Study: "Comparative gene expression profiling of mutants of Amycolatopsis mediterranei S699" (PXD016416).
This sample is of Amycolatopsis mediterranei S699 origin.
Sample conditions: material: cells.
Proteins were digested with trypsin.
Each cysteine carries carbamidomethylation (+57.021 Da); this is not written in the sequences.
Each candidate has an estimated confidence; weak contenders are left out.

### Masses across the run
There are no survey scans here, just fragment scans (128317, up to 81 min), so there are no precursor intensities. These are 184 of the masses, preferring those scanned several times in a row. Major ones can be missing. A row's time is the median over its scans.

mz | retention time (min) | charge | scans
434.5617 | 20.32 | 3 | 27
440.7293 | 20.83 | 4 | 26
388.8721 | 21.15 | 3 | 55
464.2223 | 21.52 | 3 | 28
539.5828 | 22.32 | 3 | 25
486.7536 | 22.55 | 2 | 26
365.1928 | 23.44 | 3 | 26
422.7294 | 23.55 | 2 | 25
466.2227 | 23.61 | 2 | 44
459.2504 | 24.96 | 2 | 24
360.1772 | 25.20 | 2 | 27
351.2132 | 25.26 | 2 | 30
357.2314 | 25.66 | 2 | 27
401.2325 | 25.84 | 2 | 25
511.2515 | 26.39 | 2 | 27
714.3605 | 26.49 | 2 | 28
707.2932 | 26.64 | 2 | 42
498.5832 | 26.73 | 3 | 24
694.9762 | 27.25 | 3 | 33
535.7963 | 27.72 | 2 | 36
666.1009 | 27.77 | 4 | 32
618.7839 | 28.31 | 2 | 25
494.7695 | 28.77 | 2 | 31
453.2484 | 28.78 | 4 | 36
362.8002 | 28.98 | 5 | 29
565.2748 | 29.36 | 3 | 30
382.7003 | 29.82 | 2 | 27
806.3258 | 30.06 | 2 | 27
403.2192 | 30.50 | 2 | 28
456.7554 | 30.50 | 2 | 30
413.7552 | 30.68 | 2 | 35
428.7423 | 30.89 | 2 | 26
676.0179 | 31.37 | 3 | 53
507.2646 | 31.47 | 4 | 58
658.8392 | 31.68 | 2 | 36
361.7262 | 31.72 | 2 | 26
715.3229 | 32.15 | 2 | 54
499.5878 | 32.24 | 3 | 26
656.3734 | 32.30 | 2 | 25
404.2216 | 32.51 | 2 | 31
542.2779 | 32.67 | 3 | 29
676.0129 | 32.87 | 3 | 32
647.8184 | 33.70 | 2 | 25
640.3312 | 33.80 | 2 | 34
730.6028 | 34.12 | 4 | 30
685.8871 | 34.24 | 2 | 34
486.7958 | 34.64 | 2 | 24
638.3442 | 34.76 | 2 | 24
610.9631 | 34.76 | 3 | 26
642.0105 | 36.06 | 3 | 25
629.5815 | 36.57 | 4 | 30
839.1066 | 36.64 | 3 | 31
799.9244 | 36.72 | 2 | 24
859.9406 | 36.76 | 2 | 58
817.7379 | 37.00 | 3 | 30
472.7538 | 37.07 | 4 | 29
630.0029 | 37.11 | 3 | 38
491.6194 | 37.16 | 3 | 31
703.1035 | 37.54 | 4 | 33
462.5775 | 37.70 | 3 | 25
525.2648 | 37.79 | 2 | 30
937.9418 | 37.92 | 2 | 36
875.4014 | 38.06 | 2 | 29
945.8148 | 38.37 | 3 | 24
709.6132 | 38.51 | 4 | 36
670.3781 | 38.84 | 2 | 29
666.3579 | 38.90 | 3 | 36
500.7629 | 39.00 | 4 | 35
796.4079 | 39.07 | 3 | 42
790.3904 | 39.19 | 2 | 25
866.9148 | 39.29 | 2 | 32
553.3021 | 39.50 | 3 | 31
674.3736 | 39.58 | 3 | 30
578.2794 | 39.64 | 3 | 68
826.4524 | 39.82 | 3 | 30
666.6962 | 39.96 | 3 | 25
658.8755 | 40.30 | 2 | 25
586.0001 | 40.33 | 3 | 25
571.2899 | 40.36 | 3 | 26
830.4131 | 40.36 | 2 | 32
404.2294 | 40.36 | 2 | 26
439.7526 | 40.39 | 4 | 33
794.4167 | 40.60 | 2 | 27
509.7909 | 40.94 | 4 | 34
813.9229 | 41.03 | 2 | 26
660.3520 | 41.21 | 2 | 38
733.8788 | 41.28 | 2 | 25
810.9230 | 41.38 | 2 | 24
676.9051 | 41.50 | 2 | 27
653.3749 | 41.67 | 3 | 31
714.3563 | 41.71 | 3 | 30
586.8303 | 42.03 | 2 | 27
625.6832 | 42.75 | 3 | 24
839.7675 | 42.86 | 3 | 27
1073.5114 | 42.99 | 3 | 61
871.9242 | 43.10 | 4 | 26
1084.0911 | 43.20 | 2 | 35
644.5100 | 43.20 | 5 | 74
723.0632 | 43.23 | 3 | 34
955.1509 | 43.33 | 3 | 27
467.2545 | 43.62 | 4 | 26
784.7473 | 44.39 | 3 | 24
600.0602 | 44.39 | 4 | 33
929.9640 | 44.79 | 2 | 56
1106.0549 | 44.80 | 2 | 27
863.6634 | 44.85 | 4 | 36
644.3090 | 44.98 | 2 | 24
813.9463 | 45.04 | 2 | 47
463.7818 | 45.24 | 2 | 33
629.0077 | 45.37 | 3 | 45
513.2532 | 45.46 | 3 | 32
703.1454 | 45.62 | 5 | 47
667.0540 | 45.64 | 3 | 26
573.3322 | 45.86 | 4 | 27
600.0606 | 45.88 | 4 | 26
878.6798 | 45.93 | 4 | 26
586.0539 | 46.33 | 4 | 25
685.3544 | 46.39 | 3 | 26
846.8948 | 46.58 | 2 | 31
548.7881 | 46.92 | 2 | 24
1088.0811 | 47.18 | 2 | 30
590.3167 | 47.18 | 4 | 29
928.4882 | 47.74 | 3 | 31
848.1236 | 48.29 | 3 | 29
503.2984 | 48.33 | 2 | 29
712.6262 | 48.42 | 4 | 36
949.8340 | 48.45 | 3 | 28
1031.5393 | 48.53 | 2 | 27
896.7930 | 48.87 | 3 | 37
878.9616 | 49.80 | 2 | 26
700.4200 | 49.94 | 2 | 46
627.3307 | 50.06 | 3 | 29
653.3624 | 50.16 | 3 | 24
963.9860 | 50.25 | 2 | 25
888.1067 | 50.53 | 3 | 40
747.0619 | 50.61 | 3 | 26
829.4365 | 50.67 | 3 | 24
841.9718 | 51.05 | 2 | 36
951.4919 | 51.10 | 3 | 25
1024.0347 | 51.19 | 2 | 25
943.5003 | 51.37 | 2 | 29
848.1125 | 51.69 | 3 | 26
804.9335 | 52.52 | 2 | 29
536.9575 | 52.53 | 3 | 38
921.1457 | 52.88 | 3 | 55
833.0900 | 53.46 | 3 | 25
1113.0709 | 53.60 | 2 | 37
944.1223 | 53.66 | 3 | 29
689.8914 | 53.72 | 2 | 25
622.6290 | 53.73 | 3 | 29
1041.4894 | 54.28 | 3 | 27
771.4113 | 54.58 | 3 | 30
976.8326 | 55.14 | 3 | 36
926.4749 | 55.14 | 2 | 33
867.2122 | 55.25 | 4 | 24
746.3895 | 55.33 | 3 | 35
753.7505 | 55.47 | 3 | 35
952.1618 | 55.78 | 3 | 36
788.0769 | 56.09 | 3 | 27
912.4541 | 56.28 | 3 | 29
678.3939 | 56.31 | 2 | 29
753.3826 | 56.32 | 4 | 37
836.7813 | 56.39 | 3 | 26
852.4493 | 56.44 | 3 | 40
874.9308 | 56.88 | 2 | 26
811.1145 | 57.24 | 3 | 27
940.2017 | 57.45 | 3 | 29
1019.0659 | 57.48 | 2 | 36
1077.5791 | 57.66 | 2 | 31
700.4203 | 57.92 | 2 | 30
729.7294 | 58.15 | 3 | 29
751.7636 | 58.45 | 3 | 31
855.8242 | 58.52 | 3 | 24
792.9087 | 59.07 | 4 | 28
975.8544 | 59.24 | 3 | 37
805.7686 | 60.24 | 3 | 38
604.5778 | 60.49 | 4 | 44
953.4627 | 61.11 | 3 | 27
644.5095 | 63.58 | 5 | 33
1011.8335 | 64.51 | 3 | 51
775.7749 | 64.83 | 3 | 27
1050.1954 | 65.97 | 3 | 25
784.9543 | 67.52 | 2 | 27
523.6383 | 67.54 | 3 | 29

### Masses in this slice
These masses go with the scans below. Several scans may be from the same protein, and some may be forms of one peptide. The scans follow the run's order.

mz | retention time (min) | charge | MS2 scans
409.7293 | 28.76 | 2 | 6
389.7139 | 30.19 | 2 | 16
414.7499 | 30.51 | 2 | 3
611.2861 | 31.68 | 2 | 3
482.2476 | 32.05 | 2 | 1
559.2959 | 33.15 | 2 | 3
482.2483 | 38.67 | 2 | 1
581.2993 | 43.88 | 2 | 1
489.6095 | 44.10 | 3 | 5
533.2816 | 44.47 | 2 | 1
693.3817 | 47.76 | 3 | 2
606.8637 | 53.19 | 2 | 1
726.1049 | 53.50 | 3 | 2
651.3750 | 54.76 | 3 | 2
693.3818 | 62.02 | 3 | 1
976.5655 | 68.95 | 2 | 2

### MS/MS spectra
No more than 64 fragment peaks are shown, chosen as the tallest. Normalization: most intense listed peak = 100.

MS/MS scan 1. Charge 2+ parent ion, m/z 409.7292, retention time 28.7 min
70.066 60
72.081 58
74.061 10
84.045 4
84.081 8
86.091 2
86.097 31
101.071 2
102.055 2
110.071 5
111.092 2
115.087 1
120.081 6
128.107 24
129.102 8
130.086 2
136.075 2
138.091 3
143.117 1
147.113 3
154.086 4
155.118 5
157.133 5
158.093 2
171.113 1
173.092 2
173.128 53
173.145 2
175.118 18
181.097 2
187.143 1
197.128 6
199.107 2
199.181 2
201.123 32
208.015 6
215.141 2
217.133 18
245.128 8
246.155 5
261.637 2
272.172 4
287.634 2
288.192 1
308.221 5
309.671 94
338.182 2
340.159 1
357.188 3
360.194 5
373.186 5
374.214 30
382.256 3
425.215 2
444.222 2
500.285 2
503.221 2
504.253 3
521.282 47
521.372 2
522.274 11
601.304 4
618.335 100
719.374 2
Best candidate: VTPFQAR
Match confidence: near certain
Source protein: Sarcosine dehydrogenase (RAM_38785, A0A9R0UCN6)
Ion assignments: 618.335 -> y5+, 309.671 -> y5++, 70.066 -> P immonium, 72.081 -> V immonium, 173.128 -> a2+, 521.282 -> y4+, 201.123 -> b2+, 374.214 -> y3+, 175.118 -> y1+, 217.133 -> internal-PF-CO, 74.061 -> T immonium, 245.128 -> internal-PF, 120.081 -> F immonium, 360.194 -> y6++, 373.186 -> internal-PFQ, 246.155 -> y2+, 601.304 -> y5-NH3+, 84.045 -> Q-NH3 immonium, 504.253 -> y4-NH3+, 357.188 -> y3-NH3+, 199.107 -> internal-TP, 158.093 -> y1-NH3+, 101.071 -> Q immonium, 444.222 -> internal-PFQA, 181.097 -> internal-TP-H2O, 171.113 -> internal-TP-CO

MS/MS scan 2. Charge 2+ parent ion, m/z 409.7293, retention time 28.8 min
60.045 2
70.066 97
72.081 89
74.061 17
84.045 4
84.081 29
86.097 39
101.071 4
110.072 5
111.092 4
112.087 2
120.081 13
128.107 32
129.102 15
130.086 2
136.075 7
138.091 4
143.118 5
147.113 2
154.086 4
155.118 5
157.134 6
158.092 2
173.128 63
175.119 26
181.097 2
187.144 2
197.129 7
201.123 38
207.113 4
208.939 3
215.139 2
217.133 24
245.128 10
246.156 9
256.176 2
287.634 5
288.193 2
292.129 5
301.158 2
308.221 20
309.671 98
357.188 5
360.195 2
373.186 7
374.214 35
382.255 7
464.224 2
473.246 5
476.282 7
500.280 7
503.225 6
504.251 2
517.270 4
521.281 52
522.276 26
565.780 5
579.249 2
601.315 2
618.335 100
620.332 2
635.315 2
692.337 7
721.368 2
The same precursor as scan 1 and at about the same time. The peaks in common include that scan's b2+, y1+, y2+, y3+, y4+, y5+, y5++ and y6++.
Best candidate: VTPFQAR
Match confidence: near certain
Source protein: Sarcosine dehydrogenase (RAM_38785, A0A9R0UCN6)
Ion assignments: 618.335 -> y5+, 309.671 -> y5++, 70.066 -> P immonium, 72.081 -> V immonium, 173.128 -> a2+, 521.281 -> y4+, 201.123 -> b2+, 374.214 -> y3+, 175.119 -> y1+, 217.133 -> internal-PF-CO, 74.061 -> T immonium, 120.081 -> F immonium, 245.128 -> internal-PF, 246.156 -> y2+, 373.186 -> internal-PFQ, 357.188 -> y3-NH3+, 101.071 -> Q immonium, 84.045 -> Q-NH3 immonium, 360.195 -> y6++, 504.251 -> y4-NH3+, 158.092 -> y1-NH3+, 301.158 -> y5-NH3++, 112.087 -> R-NH3 immonium

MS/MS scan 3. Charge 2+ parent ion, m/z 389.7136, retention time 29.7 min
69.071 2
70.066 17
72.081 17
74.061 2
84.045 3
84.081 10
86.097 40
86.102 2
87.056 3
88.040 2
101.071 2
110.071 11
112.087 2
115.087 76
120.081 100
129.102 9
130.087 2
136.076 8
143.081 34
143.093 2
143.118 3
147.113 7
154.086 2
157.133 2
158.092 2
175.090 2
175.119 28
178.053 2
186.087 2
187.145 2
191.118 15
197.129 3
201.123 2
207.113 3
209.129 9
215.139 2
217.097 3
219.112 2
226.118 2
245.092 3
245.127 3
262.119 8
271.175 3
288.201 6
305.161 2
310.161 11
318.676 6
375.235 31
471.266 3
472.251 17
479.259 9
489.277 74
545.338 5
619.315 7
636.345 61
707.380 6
Best candidate: AAFNSLR
Match confidence: near certain
Source protein: Sarcosine dehydrogenase (RAM_38785, A0A9R0UCN6)
Ion assignments: 120.081 -> F immonium, 115.087 -> a2+, 489.277 -> y4+, 636.345 -> y5+, 86.097 -> L/I immonium, 143.081 -> b2+, 375.235 -> y3+, 175.119 -> y1+, 472.251 -> y4-NH3+, 191.118 -> internal-AF-CO, 310.161 -> y5-NH3++, 262.119 -> internal-FN, 619.315 -> y5-NH3+, 318.676 -> y5++, 288.201 -> y2+, 707.380 -> y6+, 87.056 -> N immonium, 471.266 -> y4-H2O+, 271.175 -> y2-NH3+, 219.112 -> internal-AF, 201.123 -> internal-SL, 158.092 -> y1-NH3+, 112.087 -> R-NH3 immonium

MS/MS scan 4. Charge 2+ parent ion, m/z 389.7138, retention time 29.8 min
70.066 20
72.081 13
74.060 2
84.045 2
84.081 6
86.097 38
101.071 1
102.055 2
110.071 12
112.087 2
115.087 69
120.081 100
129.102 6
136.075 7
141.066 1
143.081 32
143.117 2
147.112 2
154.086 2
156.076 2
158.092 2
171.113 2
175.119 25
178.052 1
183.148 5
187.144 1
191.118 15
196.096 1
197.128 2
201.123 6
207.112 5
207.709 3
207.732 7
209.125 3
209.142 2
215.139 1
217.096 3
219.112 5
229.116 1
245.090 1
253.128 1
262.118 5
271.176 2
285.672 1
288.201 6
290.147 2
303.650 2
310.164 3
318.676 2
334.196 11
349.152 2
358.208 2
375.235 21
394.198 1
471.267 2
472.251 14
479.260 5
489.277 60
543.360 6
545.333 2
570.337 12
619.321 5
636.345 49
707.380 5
Same precursor as scan 3 and at about the same time. Shared peaks include scan 3's b2+, y1+, y2+, y3+, y4+, y5+, y5++ and y6+.
Best candidate: AAFNSLR
Match confidence: near certain
Source protein: Sarcosine dehydrogenase (RAM_38785, A0A9R0UCN6)
Ion assignments: 120.081 -> F immonium, 115.087 -> a2+, 489.277 -> y4+, 636.345 -> y5+, 86.097 -> L/I immonium, 143.081 -> b2+, 175.119 -> y1+, 375.235 -> y3+, 191.118 -> internal-AF-CO, 472.251 -> y4-NH3+, 201.123 -> internal-SL, 288.201 -> y2+, 707.380 -> y6+, 619.321 -> y5-NH3+, 262.118 -> internal-FN, 219.112 -> internal-AF, 310.164 -> y5-NH3++, 158.092 -> y1-NH3+, 290.147 -> b3+, 318.676 -> y5++, 271.176 -> y2-NH3+, 358.208 -> y3-NH3+, 349.152 -> internal-FNS, 471.267 -> y4-H2O+, 112.087 -> R-NH3 immonium

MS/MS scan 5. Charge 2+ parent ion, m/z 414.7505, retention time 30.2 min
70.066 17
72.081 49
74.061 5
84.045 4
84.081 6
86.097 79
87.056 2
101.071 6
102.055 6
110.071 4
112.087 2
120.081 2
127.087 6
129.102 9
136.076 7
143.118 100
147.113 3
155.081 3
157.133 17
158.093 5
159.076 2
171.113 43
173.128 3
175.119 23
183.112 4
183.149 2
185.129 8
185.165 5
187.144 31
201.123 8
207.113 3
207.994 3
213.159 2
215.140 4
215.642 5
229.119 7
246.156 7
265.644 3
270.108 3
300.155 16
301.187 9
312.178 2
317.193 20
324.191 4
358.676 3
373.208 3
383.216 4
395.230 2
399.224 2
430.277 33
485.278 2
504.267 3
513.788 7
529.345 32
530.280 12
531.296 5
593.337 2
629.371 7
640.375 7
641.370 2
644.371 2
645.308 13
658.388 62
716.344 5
Best candidate: AVEVLAAR
Match confidence: near certain
Source protein: Sarcosine dehydrogenase (RAM_38785, A0A9R0UCN6)
Ion assignments: 143.118 -> a2+, 86.097 -> L/I immonium, 658.388 -> y6+, 72.081 -> V immonium, 171.113 -> b2+, 430.277 -> y4+, 529.345 -> y5+, 175.119 -> y1+, 317.193 -> y3+, 157.133 -> internal-LA-CO, 300.155 -> b3+, 185.129 -> internal-LA, 201.123 -> internal-VE-CO, 246.156 -> y2+, 229.119 -> internal-VE, 640.375 -> y6-H2O+, 102.055 -> E immonium, 215.642 -> y4++, 185.165 -> internal-VL-CO, 158.093 -> y1-NH3+, 84.045 -> E-H2O immonium, 213.159 -> internal-VL, 399.224 -> b4+, 112.087 -> R-NH3 immonium

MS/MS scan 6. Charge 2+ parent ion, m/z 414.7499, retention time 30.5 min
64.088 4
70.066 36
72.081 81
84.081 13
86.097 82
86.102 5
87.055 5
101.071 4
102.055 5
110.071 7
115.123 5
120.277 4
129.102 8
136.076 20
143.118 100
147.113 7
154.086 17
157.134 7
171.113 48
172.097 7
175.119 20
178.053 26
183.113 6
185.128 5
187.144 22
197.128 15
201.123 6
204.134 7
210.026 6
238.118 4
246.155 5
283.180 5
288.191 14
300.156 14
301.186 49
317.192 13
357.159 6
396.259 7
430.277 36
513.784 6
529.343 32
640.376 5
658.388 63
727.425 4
Same precursor as scan 5 and at about the same time. Recurring here: that scan's b2+, b3+, y1+, y2+, y3+, y4+, y5+ and y6+.
Best candidate: AVEVLAAR
Match confidence: near certain
Source protein: Sarcosine dehydrogenase (RAM_38785, A0A9R0UCN6)
Ion assignments: 143.118 -> a2+, 86.097 -> L/I immonium, 72.081 -> V immonium, 658.388 -> y6+, 171.113 -> b2+, 430.277 -> y4+, 529.343 -> y5+, 175.119 -> y1+, 300.156 -> b3+, 317.192 -> y3+, 157.134 -> internal-LA-CO, 246.155 -> y2+, 640.376 -> y6-H2O+, 185.128 -> internal-LA, 102.055 -> E immonium

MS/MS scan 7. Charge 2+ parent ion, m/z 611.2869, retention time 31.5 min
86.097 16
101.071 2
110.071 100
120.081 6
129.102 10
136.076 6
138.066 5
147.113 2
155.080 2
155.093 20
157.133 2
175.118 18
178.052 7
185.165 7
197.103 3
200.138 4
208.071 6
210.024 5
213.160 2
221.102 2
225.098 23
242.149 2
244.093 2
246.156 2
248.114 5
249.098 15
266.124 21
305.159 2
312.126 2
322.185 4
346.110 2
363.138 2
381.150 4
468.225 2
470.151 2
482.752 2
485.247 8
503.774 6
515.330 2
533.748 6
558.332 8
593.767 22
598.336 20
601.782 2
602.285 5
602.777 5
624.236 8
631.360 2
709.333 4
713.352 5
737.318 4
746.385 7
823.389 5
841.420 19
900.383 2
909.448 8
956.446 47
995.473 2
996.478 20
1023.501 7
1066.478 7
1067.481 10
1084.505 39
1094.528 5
Best candidate: HQDQDLYFR
Match confidence: near certain
Source protein: Sarcosine dehydrogenase (RAM_38785, A0A9R0UCN6)
Ion assignments: 110.071 -> H immonium, 956.446 -> y7+, 1084.505 -> y8+, 266.124 -> b2+, 598.336 -> y4+, 841.420 -> y6+, 175.118 -> y1+, 86.097 -> L/I immonium, 249.098 -> b2-NH3+, 1067.481 -> y8-NH3+, 624.236 -> b5+, 485.247 -> y3+, 120.081 -> F immonium, 533.748 -> y8-H2O++, 136.076 -> Y immonium, 713.352 -> y5+, 602.285 -> p-H2O++, 602.777 -> p-NH3++, 248.114 -> b2-H2O+, 737.318 -> b6+, 381.150 -> b3+, 322.185 -> y2+, 363.138 -> b3-H2O+, 101.071 -> Q immonium, 305.159 -> y2-NH3+, 900.383 -> b7+, 244.093 -> internal-QD, 468.225 -> y3-NH3+

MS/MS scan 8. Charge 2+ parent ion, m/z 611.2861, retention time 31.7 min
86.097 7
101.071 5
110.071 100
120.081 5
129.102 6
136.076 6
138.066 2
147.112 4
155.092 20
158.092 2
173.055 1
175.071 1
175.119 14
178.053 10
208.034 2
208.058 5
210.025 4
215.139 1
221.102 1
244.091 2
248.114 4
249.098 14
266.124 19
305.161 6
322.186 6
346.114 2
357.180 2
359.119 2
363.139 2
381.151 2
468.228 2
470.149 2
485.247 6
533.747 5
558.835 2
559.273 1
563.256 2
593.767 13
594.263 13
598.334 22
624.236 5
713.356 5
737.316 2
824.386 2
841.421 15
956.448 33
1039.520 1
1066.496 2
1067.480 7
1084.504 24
The same precursor as scan 7 and at about the same time. The peaks in common include that scan's y1+, y2+, y3+, y4+, y5+, y6+, y7+ and y8+.
Best candidate: HQDQDLYFR
Match confidence: near certain
Source protein: Sarcosine dehydrogenase (RAM_38785, A0A9R0UCN6)
Ion assignments: 110.071 -> H immonium, 956.448 -> y7+, 1084.504 -> y8+, 598.334 -> y4+, 266.124 -> b2+, 841.421 -> y6+, 249.098 -> b2-NH3+, 175.119 -> y1+, 86.097 -> L/I immonium, 1067.480 -> y8-NH3+, 485.247 -> y3+, 322.186 -> y2+, 136.076 -> Y immonium, 305.161 -> y2-NH3+, 713.356 -> y5+, 120.081 -> F immonium, 101.071 -> Q immonium, 533.747 -> y8-H2O++, 624.236 -> b5+, 248.114 -> b2-H2O+, 737.316 -> b6+, 244.091 -> internal-QD, 381.151 -> b3+, 1066.496 -> y8-H2O+, 359.119 -> internal-DQD, 158.092 -> y1-NH3+, 363.139 -> b3-H2O+, 357.180 -> y5++, 468.228 -> y3-NH3+, 824.386 -> y6-NH3+

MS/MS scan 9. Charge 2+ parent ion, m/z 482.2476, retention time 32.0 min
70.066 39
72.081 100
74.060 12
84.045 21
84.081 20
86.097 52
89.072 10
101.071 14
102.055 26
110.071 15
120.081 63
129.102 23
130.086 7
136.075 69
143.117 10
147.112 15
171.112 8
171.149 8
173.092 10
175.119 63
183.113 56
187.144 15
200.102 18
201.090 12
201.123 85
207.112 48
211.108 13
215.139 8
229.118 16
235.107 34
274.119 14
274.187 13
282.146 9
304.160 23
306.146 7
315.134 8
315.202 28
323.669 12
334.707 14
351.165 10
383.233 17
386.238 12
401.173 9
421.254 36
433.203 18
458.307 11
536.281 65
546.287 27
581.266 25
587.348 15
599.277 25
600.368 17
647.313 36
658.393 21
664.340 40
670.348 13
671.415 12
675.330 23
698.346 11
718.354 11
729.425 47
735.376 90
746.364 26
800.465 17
Best candidate: EVAQDFVR
Match confidence: near certain
Source protein: Cytochrome C biogenesis protein (RAM_02545, A0A9R0NR05)
Ion assignments: 72.081 -> V immonium, 735.376 -> y6+, 201.123 -> a2+, 536.281 -> y4+, 175.119 -> y1+, 120.081 -> F immonium, 664.340 -> y5+, 421.254 -> y3+, 647.313 -> y5-NH3+, 102.055 -> a1+, 84.045 -> E-H2O immonium, 200.102 -> internal-AQ, 229.118 -> b2+, 101.071 -> Q immonium, 274.187 -> y2+, 211.108 -> b2-H2O+, 323.669 -> y5-H2O++, 718.354 -> y6-NH3+, 143.117 -> internal-VA-CO, 282.146 -> b3-H2O+, 171.112 -> internal-VA

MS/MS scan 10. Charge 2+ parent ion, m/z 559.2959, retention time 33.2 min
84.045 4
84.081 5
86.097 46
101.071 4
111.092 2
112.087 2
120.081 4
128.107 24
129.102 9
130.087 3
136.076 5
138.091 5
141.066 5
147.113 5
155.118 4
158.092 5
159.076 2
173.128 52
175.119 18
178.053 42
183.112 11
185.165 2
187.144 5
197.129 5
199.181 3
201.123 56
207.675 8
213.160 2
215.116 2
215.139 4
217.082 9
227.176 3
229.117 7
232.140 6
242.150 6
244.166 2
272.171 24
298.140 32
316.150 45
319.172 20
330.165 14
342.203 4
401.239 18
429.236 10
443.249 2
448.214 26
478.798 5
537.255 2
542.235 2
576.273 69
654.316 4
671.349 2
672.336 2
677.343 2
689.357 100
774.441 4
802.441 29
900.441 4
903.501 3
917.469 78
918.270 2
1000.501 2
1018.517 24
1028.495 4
Best candidate: VTDILQESGR
Match confidence: near certain
Source protein: Sarcosine dehydrogenase (RAM_38785, A0A9R0UCN6)
Ion assignments: 689.357 -> y6+, 917.469 -> y8+, 576.273 -> y5+, 201.123 -> b2+, 173.128 -> a2+, 86.097 -> L/I immonium, 316.150 -> b3+, 298.140 -> b3-H2O+, 802.441 -> y7+, 448.214 -> y4+, 1018.517 -> y9+, 319.172 -> y3+, 401.239 -> a4+, 175.119 -> y1+, 330.165 -> internal-TDI, 183.112 -> b2-H2O+, 429.236 -> b4+, 217.082 -> internal-TD, 229.117 -> internal-DI, 232.140 -> y2+, 242.150 -> internal-LQ, 158.092 -> y1-NH3+, 84.045 -> E-H2O immonium, 900.441 -> y8-NH3+, 342.203 -> internal-DIL, 101.071 -> Q immonium, 227.176 -> internal-IL, 199.181 -> internal-IL-CO, 672.336 -> y6-NH3+, 112.087 -> R-NH3 immonium, 443.249 -> internal-TDIL, 1000.501 -> y9-H2O+, 671.349 -> y6-H2O+, 215.116 -> y2-NH3+

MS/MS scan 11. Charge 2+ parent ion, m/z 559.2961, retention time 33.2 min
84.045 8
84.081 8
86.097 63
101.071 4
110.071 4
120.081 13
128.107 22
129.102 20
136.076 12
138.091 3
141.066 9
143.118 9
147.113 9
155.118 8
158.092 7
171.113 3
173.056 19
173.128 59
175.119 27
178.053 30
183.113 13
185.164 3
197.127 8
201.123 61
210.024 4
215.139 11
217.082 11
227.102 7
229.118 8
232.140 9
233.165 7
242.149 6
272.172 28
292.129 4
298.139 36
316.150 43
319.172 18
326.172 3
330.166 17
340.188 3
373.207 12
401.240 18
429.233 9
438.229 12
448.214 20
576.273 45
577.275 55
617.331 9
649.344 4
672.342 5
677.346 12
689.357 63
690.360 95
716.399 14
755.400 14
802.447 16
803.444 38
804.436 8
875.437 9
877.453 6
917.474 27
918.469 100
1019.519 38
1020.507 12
Same precursor as scan 10 and at about the same time. The peaks in common include that scan's y1+, y2+, y3+, y4+, y5+, y6+, y7+ and y8+.
Best candidate: VTDILQESGR
Match confidence: near certain
Source protein: Sarcosine dehydrogenase (RAM_38785, A0A9R0UCN6)
Ion assignments: 86.097 -> L/I immonium, 689.357 -> y6+, 201.123 -> b2+, 173.128 -> a2+, 576.273 -> y5+, 316.150 -> b3+, 298.139 -> b3-H2O+, 917.474 -> y8+, 175.119 -> y1+, 448.214 -> y4+, 319.172 -> y3+, 401.240 -> a4+, 330.166 -> internal-TDI, 802.447 -> y7+, 183.113 -> b2-H2O+, 217.082 -> internal-TD, 232.140 -> y2+, 429.233 -> b4+, 84.045 -> E-H2O immonium, 229.118 -> internal-DI, 158.092 -> y1-NH3+, 242.149 -> internal-LQ, 101.071 -> Q immonium

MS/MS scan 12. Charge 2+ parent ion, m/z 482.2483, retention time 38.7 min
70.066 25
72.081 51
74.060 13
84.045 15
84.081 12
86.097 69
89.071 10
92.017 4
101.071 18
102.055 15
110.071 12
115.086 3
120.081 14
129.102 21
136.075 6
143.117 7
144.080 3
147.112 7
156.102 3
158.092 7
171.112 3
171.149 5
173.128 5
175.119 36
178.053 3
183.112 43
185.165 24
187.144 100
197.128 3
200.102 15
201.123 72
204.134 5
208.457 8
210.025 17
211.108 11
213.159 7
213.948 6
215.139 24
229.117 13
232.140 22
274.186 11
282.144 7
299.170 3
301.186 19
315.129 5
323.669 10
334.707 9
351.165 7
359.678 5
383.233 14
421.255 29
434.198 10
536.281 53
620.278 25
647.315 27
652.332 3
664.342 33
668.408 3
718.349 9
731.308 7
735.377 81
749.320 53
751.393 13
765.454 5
Same precursor as scan 9, but 7 min later. Shared peaks include scan 9's b2+, y1+, y2+, y3+, y4+, y5+ and y6+.
Best candidate: EVAQDFVR
Match confidence: near certain
Source protein: Cytochrome C biogenesis protein (RAM_02545, A0A9R0NR05)
Ion assignments: 735.377 -> y6+, 201.123 -> a2+, 536.281 -> y4+, 72.081 -> V immonium, 175.119 -> y1+, 664.342 -> y5+, 421.255 -> y3+, 647.315 -> y5-NH3+, 101.071 -> Q immonium, 84.045 -> E-H2O immonium, 200.102 -> internal-AQ, 102.055 -> a1+, 120.081 -> F immonium, 229.117 -> b2+, 274.186 -> y2+, 211.108 -> b2-H2O+, 323.669 -> y5-H2O++, 718.349 -> y6-NH3+, 143.117 -> internal-VA-CO, 282.144 -> b3-H2O+, 158.092 -> y1-NH3+, 315.129 -> internal-AQD, 359.678 -> y6-NH3++, 171.112 -> internal-VA, 299.170 -> internal-VAQ

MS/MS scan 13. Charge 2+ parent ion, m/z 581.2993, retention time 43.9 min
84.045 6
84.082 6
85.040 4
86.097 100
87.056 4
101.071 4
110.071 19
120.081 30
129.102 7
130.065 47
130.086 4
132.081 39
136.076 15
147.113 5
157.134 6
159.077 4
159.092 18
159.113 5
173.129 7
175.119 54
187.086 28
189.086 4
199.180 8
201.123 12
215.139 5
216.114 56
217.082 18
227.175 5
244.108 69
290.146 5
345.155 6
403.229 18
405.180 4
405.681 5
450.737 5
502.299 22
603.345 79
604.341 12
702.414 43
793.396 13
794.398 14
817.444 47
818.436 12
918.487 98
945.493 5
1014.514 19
Best candidate: GWTDVTVLDR
Match confidence: near certain
Source protein: Sarcosine dehydrogenase (RAM_38785, A0A9R0UCN6)
Ion assignments: 86.097 -> L/I immonium, 918.487 -> y8+, 603.345 -> y5+, 244.108 -> b2+, 216.114 -> a2+, 175.119 -> y1+, 817.444 -> y7+, 702.414 -> y6+, 502.299 -> y4+, 217.082 -> internal-TD, 159.092 -> W immonium, 403.229 -> y3+, 201.123 -> internal-VT, 173.129 -> internal-VT-CO, 345.155 -> b3+, 290.146 -> y2+, 189.086 -> internal-TD-CO

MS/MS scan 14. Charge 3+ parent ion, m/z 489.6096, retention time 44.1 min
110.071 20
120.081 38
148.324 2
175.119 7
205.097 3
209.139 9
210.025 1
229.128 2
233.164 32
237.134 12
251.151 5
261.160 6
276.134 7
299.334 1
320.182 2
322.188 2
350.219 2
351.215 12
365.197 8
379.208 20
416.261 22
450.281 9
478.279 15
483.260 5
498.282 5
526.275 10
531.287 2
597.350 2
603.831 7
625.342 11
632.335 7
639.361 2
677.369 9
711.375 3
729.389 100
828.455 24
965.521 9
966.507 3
Best candidate: IFGALHVPTDGLAR
Match confidence: near certain
Source protein: Sarcosine dehydrogenase (RAM_38785, A0A9R0UCN6)
Ion assignments: 729.389 -> y7+, 120.081 -> F immonium, 233.164 -> a2+, 828.455 -> y8+, 416.261 -> y4+, 110.071 -> H immonium, 379.208 -> internal-GALH, 237.134 -> internal-HV, 526.275 -> b10++, 677.369 -> y13++, 965.521 -> y9+, 209.139 -> internal-HV-CO, 365.197 -> y7++, 603.831 -> y12++, 175.119 -> y1+, 276.134 -> internal-FGA, 632.335 -> y6+, 261.160 -> b2+, 251.151 -> internal-LH, 483.260 -> y9++, 205.097 -> internal-FG, 711.375 -> y7-H2O+, 350.219 -> internal-LHV, 531.287 -> y5+, 320.182 -> b6++, 639.361 -> b6+, 322.188 -> internal-ALH, 229.128 -> y2-NH3+

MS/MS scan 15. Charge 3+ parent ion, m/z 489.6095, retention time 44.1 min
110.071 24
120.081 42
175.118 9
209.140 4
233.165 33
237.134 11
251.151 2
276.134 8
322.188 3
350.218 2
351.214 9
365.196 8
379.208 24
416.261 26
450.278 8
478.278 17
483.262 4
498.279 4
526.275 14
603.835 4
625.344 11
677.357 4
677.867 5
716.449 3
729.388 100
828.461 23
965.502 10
Same precursor as scan 14 and at about the same time. The peaks in common include that scan's y4+, y7+, y7++, y8+, y9+, y9++, y12++ and y13++.
Best candidate: IFGALHVPTDGLAR
Match confidence: near certain
Source protein: Sarcosine dehydrogenase (RAM_38785, A0A9R0UCN6)
Ion assignments: 729.388 -> y7+, 120.081 -> F immonium, 233.165 -> a2+, 416.261 -> y4+, 110.071 -> H immonium, 379.208 -> internal-GALH, 828.461 -> y8+, 526.275 -> b10++, 237.134 -> internal-HV, 965.502 -> y9+, 175.118 -> y1+, 276.134 -> internal-FGA, 365.196 -> y7++, 209.140 -> internal-HV-CO, 677.357 -> y13++, 603.835 -> y12++, 483.262 -> y9++, 322.188 -> internal-ALH, 350.218 -> internal-LHV, 251.151 -> internal-LH

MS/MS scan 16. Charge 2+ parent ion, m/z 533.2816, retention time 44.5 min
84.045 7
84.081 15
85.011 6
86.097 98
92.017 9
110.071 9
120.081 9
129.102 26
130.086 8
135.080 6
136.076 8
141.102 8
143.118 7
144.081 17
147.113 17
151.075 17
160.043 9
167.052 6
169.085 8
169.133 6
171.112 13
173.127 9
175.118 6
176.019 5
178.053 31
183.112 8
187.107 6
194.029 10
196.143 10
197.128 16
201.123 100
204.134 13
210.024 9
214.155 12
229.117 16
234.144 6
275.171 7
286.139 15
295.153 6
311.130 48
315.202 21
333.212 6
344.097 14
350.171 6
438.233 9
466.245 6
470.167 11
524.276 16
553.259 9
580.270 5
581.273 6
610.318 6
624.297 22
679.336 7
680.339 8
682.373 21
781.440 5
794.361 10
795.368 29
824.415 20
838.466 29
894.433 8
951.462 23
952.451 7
Best candidate: QLSLADYAGK
Match confidence: near certain
Source protein: Cytochrome C biogenesis protein (RAM_02545, A0A9R0NR05)
Ion assignments: 86.097 -> L/I immonium, 129.102 -> y1-H2O+, 624.297 -> y6+, 824.415 -> y8+, 147.113 -> y1+, 524.276 -> p-H2O++, 84.081 -> K-NH3 immonium, 204.134 -> y2+, 214.155 -> a2+, 438.233 -> y4+, 553.259 -> y5+, 136.076 -> Y immonium, 130.086 -> y1-NH3+, 84.045 -> Q-NH3 immonium, 275.171 -> y3+, 187.107 -> y2-NH3+, 610.318 -> b6-H2O+
Further peaks fit a co-eluting peptide: DLGVSYVVSK, 2+, precursor 533.79. Ions: 229.117 -> b2+, 234.144 -> y2+, 286.139 -> b3+, 333.212 -> y3+, 682.373 -> y6+, 781.440 -> y7+, 838.466 -> y8+

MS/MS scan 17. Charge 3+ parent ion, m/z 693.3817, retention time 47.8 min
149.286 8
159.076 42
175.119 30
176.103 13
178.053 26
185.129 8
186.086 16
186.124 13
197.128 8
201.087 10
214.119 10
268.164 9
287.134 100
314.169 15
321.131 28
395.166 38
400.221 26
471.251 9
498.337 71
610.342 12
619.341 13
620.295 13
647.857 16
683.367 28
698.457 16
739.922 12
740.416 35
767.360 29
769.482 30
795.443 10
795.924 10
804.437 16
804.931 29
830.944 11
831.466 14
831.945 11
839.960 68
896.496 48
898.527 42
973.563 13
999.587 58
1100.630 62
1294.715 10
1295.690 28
Best candidate: TGQLAELAGHTTEASLPILR
Match confidence: near certain
Source protein: Sarcosine dehydrogenase (RAM_38785, A0A9R0UCN6)
Ion assignments: 287.134 -> b3+, 498.337 -> y4+, 839.960 -> y16++, 1100.630 -> y10+, 999.587 -> y9+, 896.496 -> y17++, 898.527 -> y8+, 159.076 -> b2+, 175.119 -> y1+, 769.482 -> y7+, 683.367 -> y13++, 400.221 -> b4+, 186.086 -> internal-GQ, 698.457 -> y6+, 804.437 -> y15++, 647.857 -> y12++, 314.169 -> internal-LAE, 619.341 -> y11++, 739.922 -> y14++, 610.342 -> y11-H2O++, 830.944 -> y16-H2O++, 795.443 -> y15-H2O++, 1294.715 -> y12+, 795.924 -> y15-NH3++, 201.087 -> internal-AE, 471.251 -> b5+, 185.129 -> internal-LA

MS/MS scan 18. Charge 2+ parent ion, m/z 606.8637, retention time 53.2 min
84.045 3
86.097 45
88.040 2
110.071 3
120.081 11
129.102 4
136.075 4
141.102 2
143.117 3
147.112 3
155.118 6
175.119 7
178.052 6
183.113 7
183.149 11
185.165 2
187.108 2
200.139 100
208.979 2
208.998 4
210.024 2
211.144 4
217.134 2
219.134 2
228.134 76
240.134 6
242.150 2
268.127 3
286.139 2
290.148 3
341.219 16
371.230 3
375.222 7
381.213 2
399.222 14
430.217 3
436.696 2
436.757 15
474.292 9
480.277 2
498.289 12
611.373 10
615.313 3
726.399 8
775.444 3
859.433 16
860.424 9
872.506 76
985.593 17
Best candidate: NIIPSTIVLDK
Match confidence: near certain
Source protein: Cytochrome C biogenesis protein (RAM_02545, A0A9R0NR05)
Ion assignments: 200.139 -> a2+, 228.134 -> b2+, 872.506 -> y8+, 86.097 -> L/I immonium, 985.593 -> y9+, 341.219 -> b3+, 436.757 -> y8++, 399.222 -> internal-IPST, 498.289 -> internal-PSTIV, 183.149 -> internal-IP-CO, 611.373 -> internal-PSTIVL, 474.292 -> y4+, 375.222 -> y3+, 211.144 -> internal-IP, 129.102 -> y1-H2O+, 775.444 -> y7+, 147.112 -> y1+, 268.127 -> internal-PST-H2O, 88.040 -> D immonium, 286.139 -> internal-PST

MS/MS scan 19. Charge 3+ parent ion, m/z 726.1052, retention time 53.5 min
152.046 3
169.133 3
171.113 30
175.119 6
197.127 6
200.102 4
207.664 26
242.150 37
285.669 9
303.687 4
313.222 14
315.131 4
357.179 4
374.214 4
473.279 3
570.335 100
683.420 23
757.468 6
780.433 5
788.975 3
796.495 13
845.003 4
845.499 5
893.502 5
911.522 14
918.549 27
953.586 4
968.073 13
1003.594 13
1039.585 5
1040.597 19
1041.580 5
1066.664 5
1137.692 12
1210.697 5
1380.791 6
Best candidate: VAAVFLRPVLAQDLLPVAQR
Match confidence: near certain
Source protein: Cytochrome C biogenesis protein (RAM_02545, A0A9R0NR05)
Ion assignments: 570.335 -> y5+, 242.150 -> b3+, 171.113 -> b2+, 918.549 -> y16++, 683.420 -> y6+, 911.522 -> y8+, 796.495 -> y7+, 968.073 -> y17++, 1003.594 -> y18++, 1137.692 -> b11+, 285.669 -> y5++, 757.468 -> b7+, 1380.791 -> b13+, 197.127 -> internal-PV, 175.119 -> y1+, 893.502 -> y8-H2O+, 1039.585 -> y9+, 1066.664 -> b10+, 845.499 -> y15++ isotope, 374.214 -> y3+, 953.586 -> b9+, 357.179 -> y3-NH3+, 200.102 -> internal-AQ, 845.003 -> y15++, 473.279 -> y4+, 169.133 -> internal-PV-CO

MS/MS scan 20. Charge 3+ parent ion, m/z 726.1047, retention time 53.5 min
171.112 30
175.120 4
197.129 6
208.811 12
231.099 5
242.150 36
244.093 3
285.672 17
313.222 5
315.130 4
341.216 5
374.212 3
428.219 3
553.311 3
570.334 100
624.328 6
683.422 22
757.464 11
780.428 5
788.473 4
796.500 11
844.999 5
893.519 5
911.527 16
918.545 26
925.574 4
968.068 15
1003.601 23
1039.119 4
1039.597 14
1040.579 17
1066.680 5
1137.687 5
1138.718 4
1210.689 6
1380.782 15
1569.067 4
Same precursor as scan 19 and at about the same time. The peaks in common include scan 19's y6+, y7+, y8+, y9+, y15++, y16++, y17++ and y18++.
Best candidate: VAAVFLRPVLAQDLLPVAQR
Match confidence: near certain
Source protein: Cytochrome C biogenesis protein (RAM_02545, A0A9R0NR05)
Ion assignments: 570.334 -> y5+, 242.150 -> b3+, 171.112 -> b2+, 918.545 -> y16++, 1003.601 -> y18++, 683.422 -> y6+, 285.672 -> y5++, 911.527 -> y8+, 968.068 -> y17++, 1380.782 -> b13+, 1039.597 -> y9+, 757.464 -> b7+, 796.500 -> y7+, 197.129 -> internal-PV, 844.999 -> y15++, 313.222 -> a4+, 1066.680 -> b10+, 341.216 -> b4+, 893.519 -> y8-H2O+, 1039.119 -> y19++, 315.130 -> internal-AQD, 788.473 -> y14++, 175.120 -> y1+, 553.311 -> y5-NH3+, 374.212 -> y3+, 244.093 -> internal-QD

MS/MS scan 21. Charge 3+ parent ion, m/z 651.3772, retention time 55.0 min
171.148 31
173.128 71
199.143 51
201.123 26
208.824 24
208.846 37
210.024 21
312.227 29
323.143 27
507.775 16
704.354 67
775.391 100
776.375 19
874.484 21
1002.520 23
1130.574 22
Best candidate: VVIIGAGIVGANLADELTAR
Match confidence: very likely
Source protein: Sarcosine dehydrogenase (RAM_38785, A0A9R0UCN6)
Ion assignments: 775.391 -> y7+, 704.354 -> y6+, 199.143 -> b2+, 171.148 -> a2+, 312.227 -> b3+, 1002.520 -> y9+, 1130.574 -> y11+

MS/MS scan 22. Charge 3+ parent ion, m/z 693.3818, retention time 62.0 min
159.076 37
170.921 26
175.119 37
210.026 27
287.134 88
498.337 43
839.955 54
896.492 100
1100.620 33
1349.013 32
The same precursor as scan 17, but 14 min later. The peaks in common include that scan's b2+, b3+, y1+, y4+, y10+, y16++ and y17++.
Best candidate: TGQLAELAGHTTEASLPILR
Match confidence: very likely
Source protein: Sarcosine dehydrogenase (RAM_38785, A0A9R0UCN6)
Ion assignments: 896.492 -> y17++, 287.134 -> b3+, 839.955 -> y16++, 498.337 -> y4+, 159.076 -> b2+, 175.119 -> y1+, 1100.620 -> y10+

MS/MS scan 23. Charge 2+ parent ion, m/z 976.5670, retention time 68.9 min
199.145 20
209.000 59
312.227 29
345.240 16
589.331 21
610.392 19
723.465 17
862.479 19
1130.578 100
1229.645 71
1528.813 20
The same neutral mass as scan 21, in a different charge state, but 14 min later. The peaks in common include scan 21's b2+, b3+ and y11+.
Best candidate: VVIIGAGIVGANLADELTAR
Match confidence: very likely
Source protein: Sarcosine dehydrogenase (RAM_38785, A0A9R0UCN6)
Ion assignments: 1130.578 -> y11+, 1229.645 -> y12+, 312.227 -> b3+, 589.331 -> y5+, 199.145 -> b2+, 610.392 -> b7+, 723.465 -> b8+

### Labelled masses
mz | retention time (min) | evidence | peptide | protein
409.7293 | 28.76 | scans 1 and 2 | VTPFQAR | Sarcosine dehydrogenase (A0A9R0UCN6)
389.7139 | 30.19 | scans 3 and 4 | AAFNSLR | Sarcosine dehydrogenase (A0A9R0UCN6)
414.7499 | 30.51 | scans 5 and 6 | AVEVLAAR | Sarcosine dehydrogenase (A0A9R0UCN6)
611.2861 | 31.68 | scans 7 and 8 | HQDQDLYFR | Sarcosine dehydrogenase (A0A9R0UCN6)
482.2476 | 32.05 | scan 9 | EVAQDFVR | Cytochrome C biogenesis protein (A0A9R0NR05)
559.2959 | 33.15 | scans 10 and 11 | VTDILQESGR | Sarcosine dehydrogenase (A0A9R0UCN6)
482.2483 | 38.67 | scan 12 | EVAQDFVR | Cytochrome C biogenesis protein (A0A9R0NR05)
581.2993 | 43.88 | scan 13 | GWTDVTVLDR | Sarcosine dehydrogenase (A0A9R0UCN6)
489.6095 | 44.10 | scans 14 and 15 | IFGALHVPTDGLAR | Sarcosine dehydrogenase (A0A9R0UCN6)
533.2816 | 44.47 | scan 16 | QLSLADYAGK | Cytochrome C biogenesis protein (A0A9R0NR05)
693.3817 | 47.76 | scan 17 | TGQLAELAGHTTEASLPILR | Sarcosine dehydrogenase (A0A9R0UCN6)
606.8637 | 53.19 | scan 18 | NIIPSTIVLDK | Cytochrome C biogenesis protein (A0A9R0NR05)
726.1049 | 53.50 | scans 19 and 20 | VAAVFLRPVLAQDLLPVAQR | Cytochrome C biogenesis protein (A0A9R0NR05)
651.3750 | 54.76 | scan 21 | VVIIGAGIVGANLADELTAR | Sarcosine dehydrogenase (A0A9R0UCN6)
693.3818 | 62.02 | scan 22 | TGQLAELAGHTTEASLPILR | Sarcosine dehydrogenase (A0A9R0UCN6)
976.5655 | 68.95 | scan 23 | VVIIGAGIVGANLADELTAR | Sarcosine dehydrogenase (A0A9R0UCN6)

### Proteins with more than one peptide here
- Scans 1, 2, 3, 4, 5, 6, 7, 8, 10, 11, 13, 14, 15, 17, 21, 22 and 23: 9 peptides of Sarcosine dehydrogenase (RAM_38785, A0A9R0UCN6). These scans cover residues 6-35, 130-143, 147-154, 168-177, 224-252, 419-425 and 666-672 of its 808 residues.
- Scans 9, 12, 16, 18, 19 and 20: 4 peptides of Cytochrome C biogenesis protein (RAM_02545, A0A9R0NR05). These scans cover residues 66-75, 117-124, 150-160 and 164-183 of its 188 residues.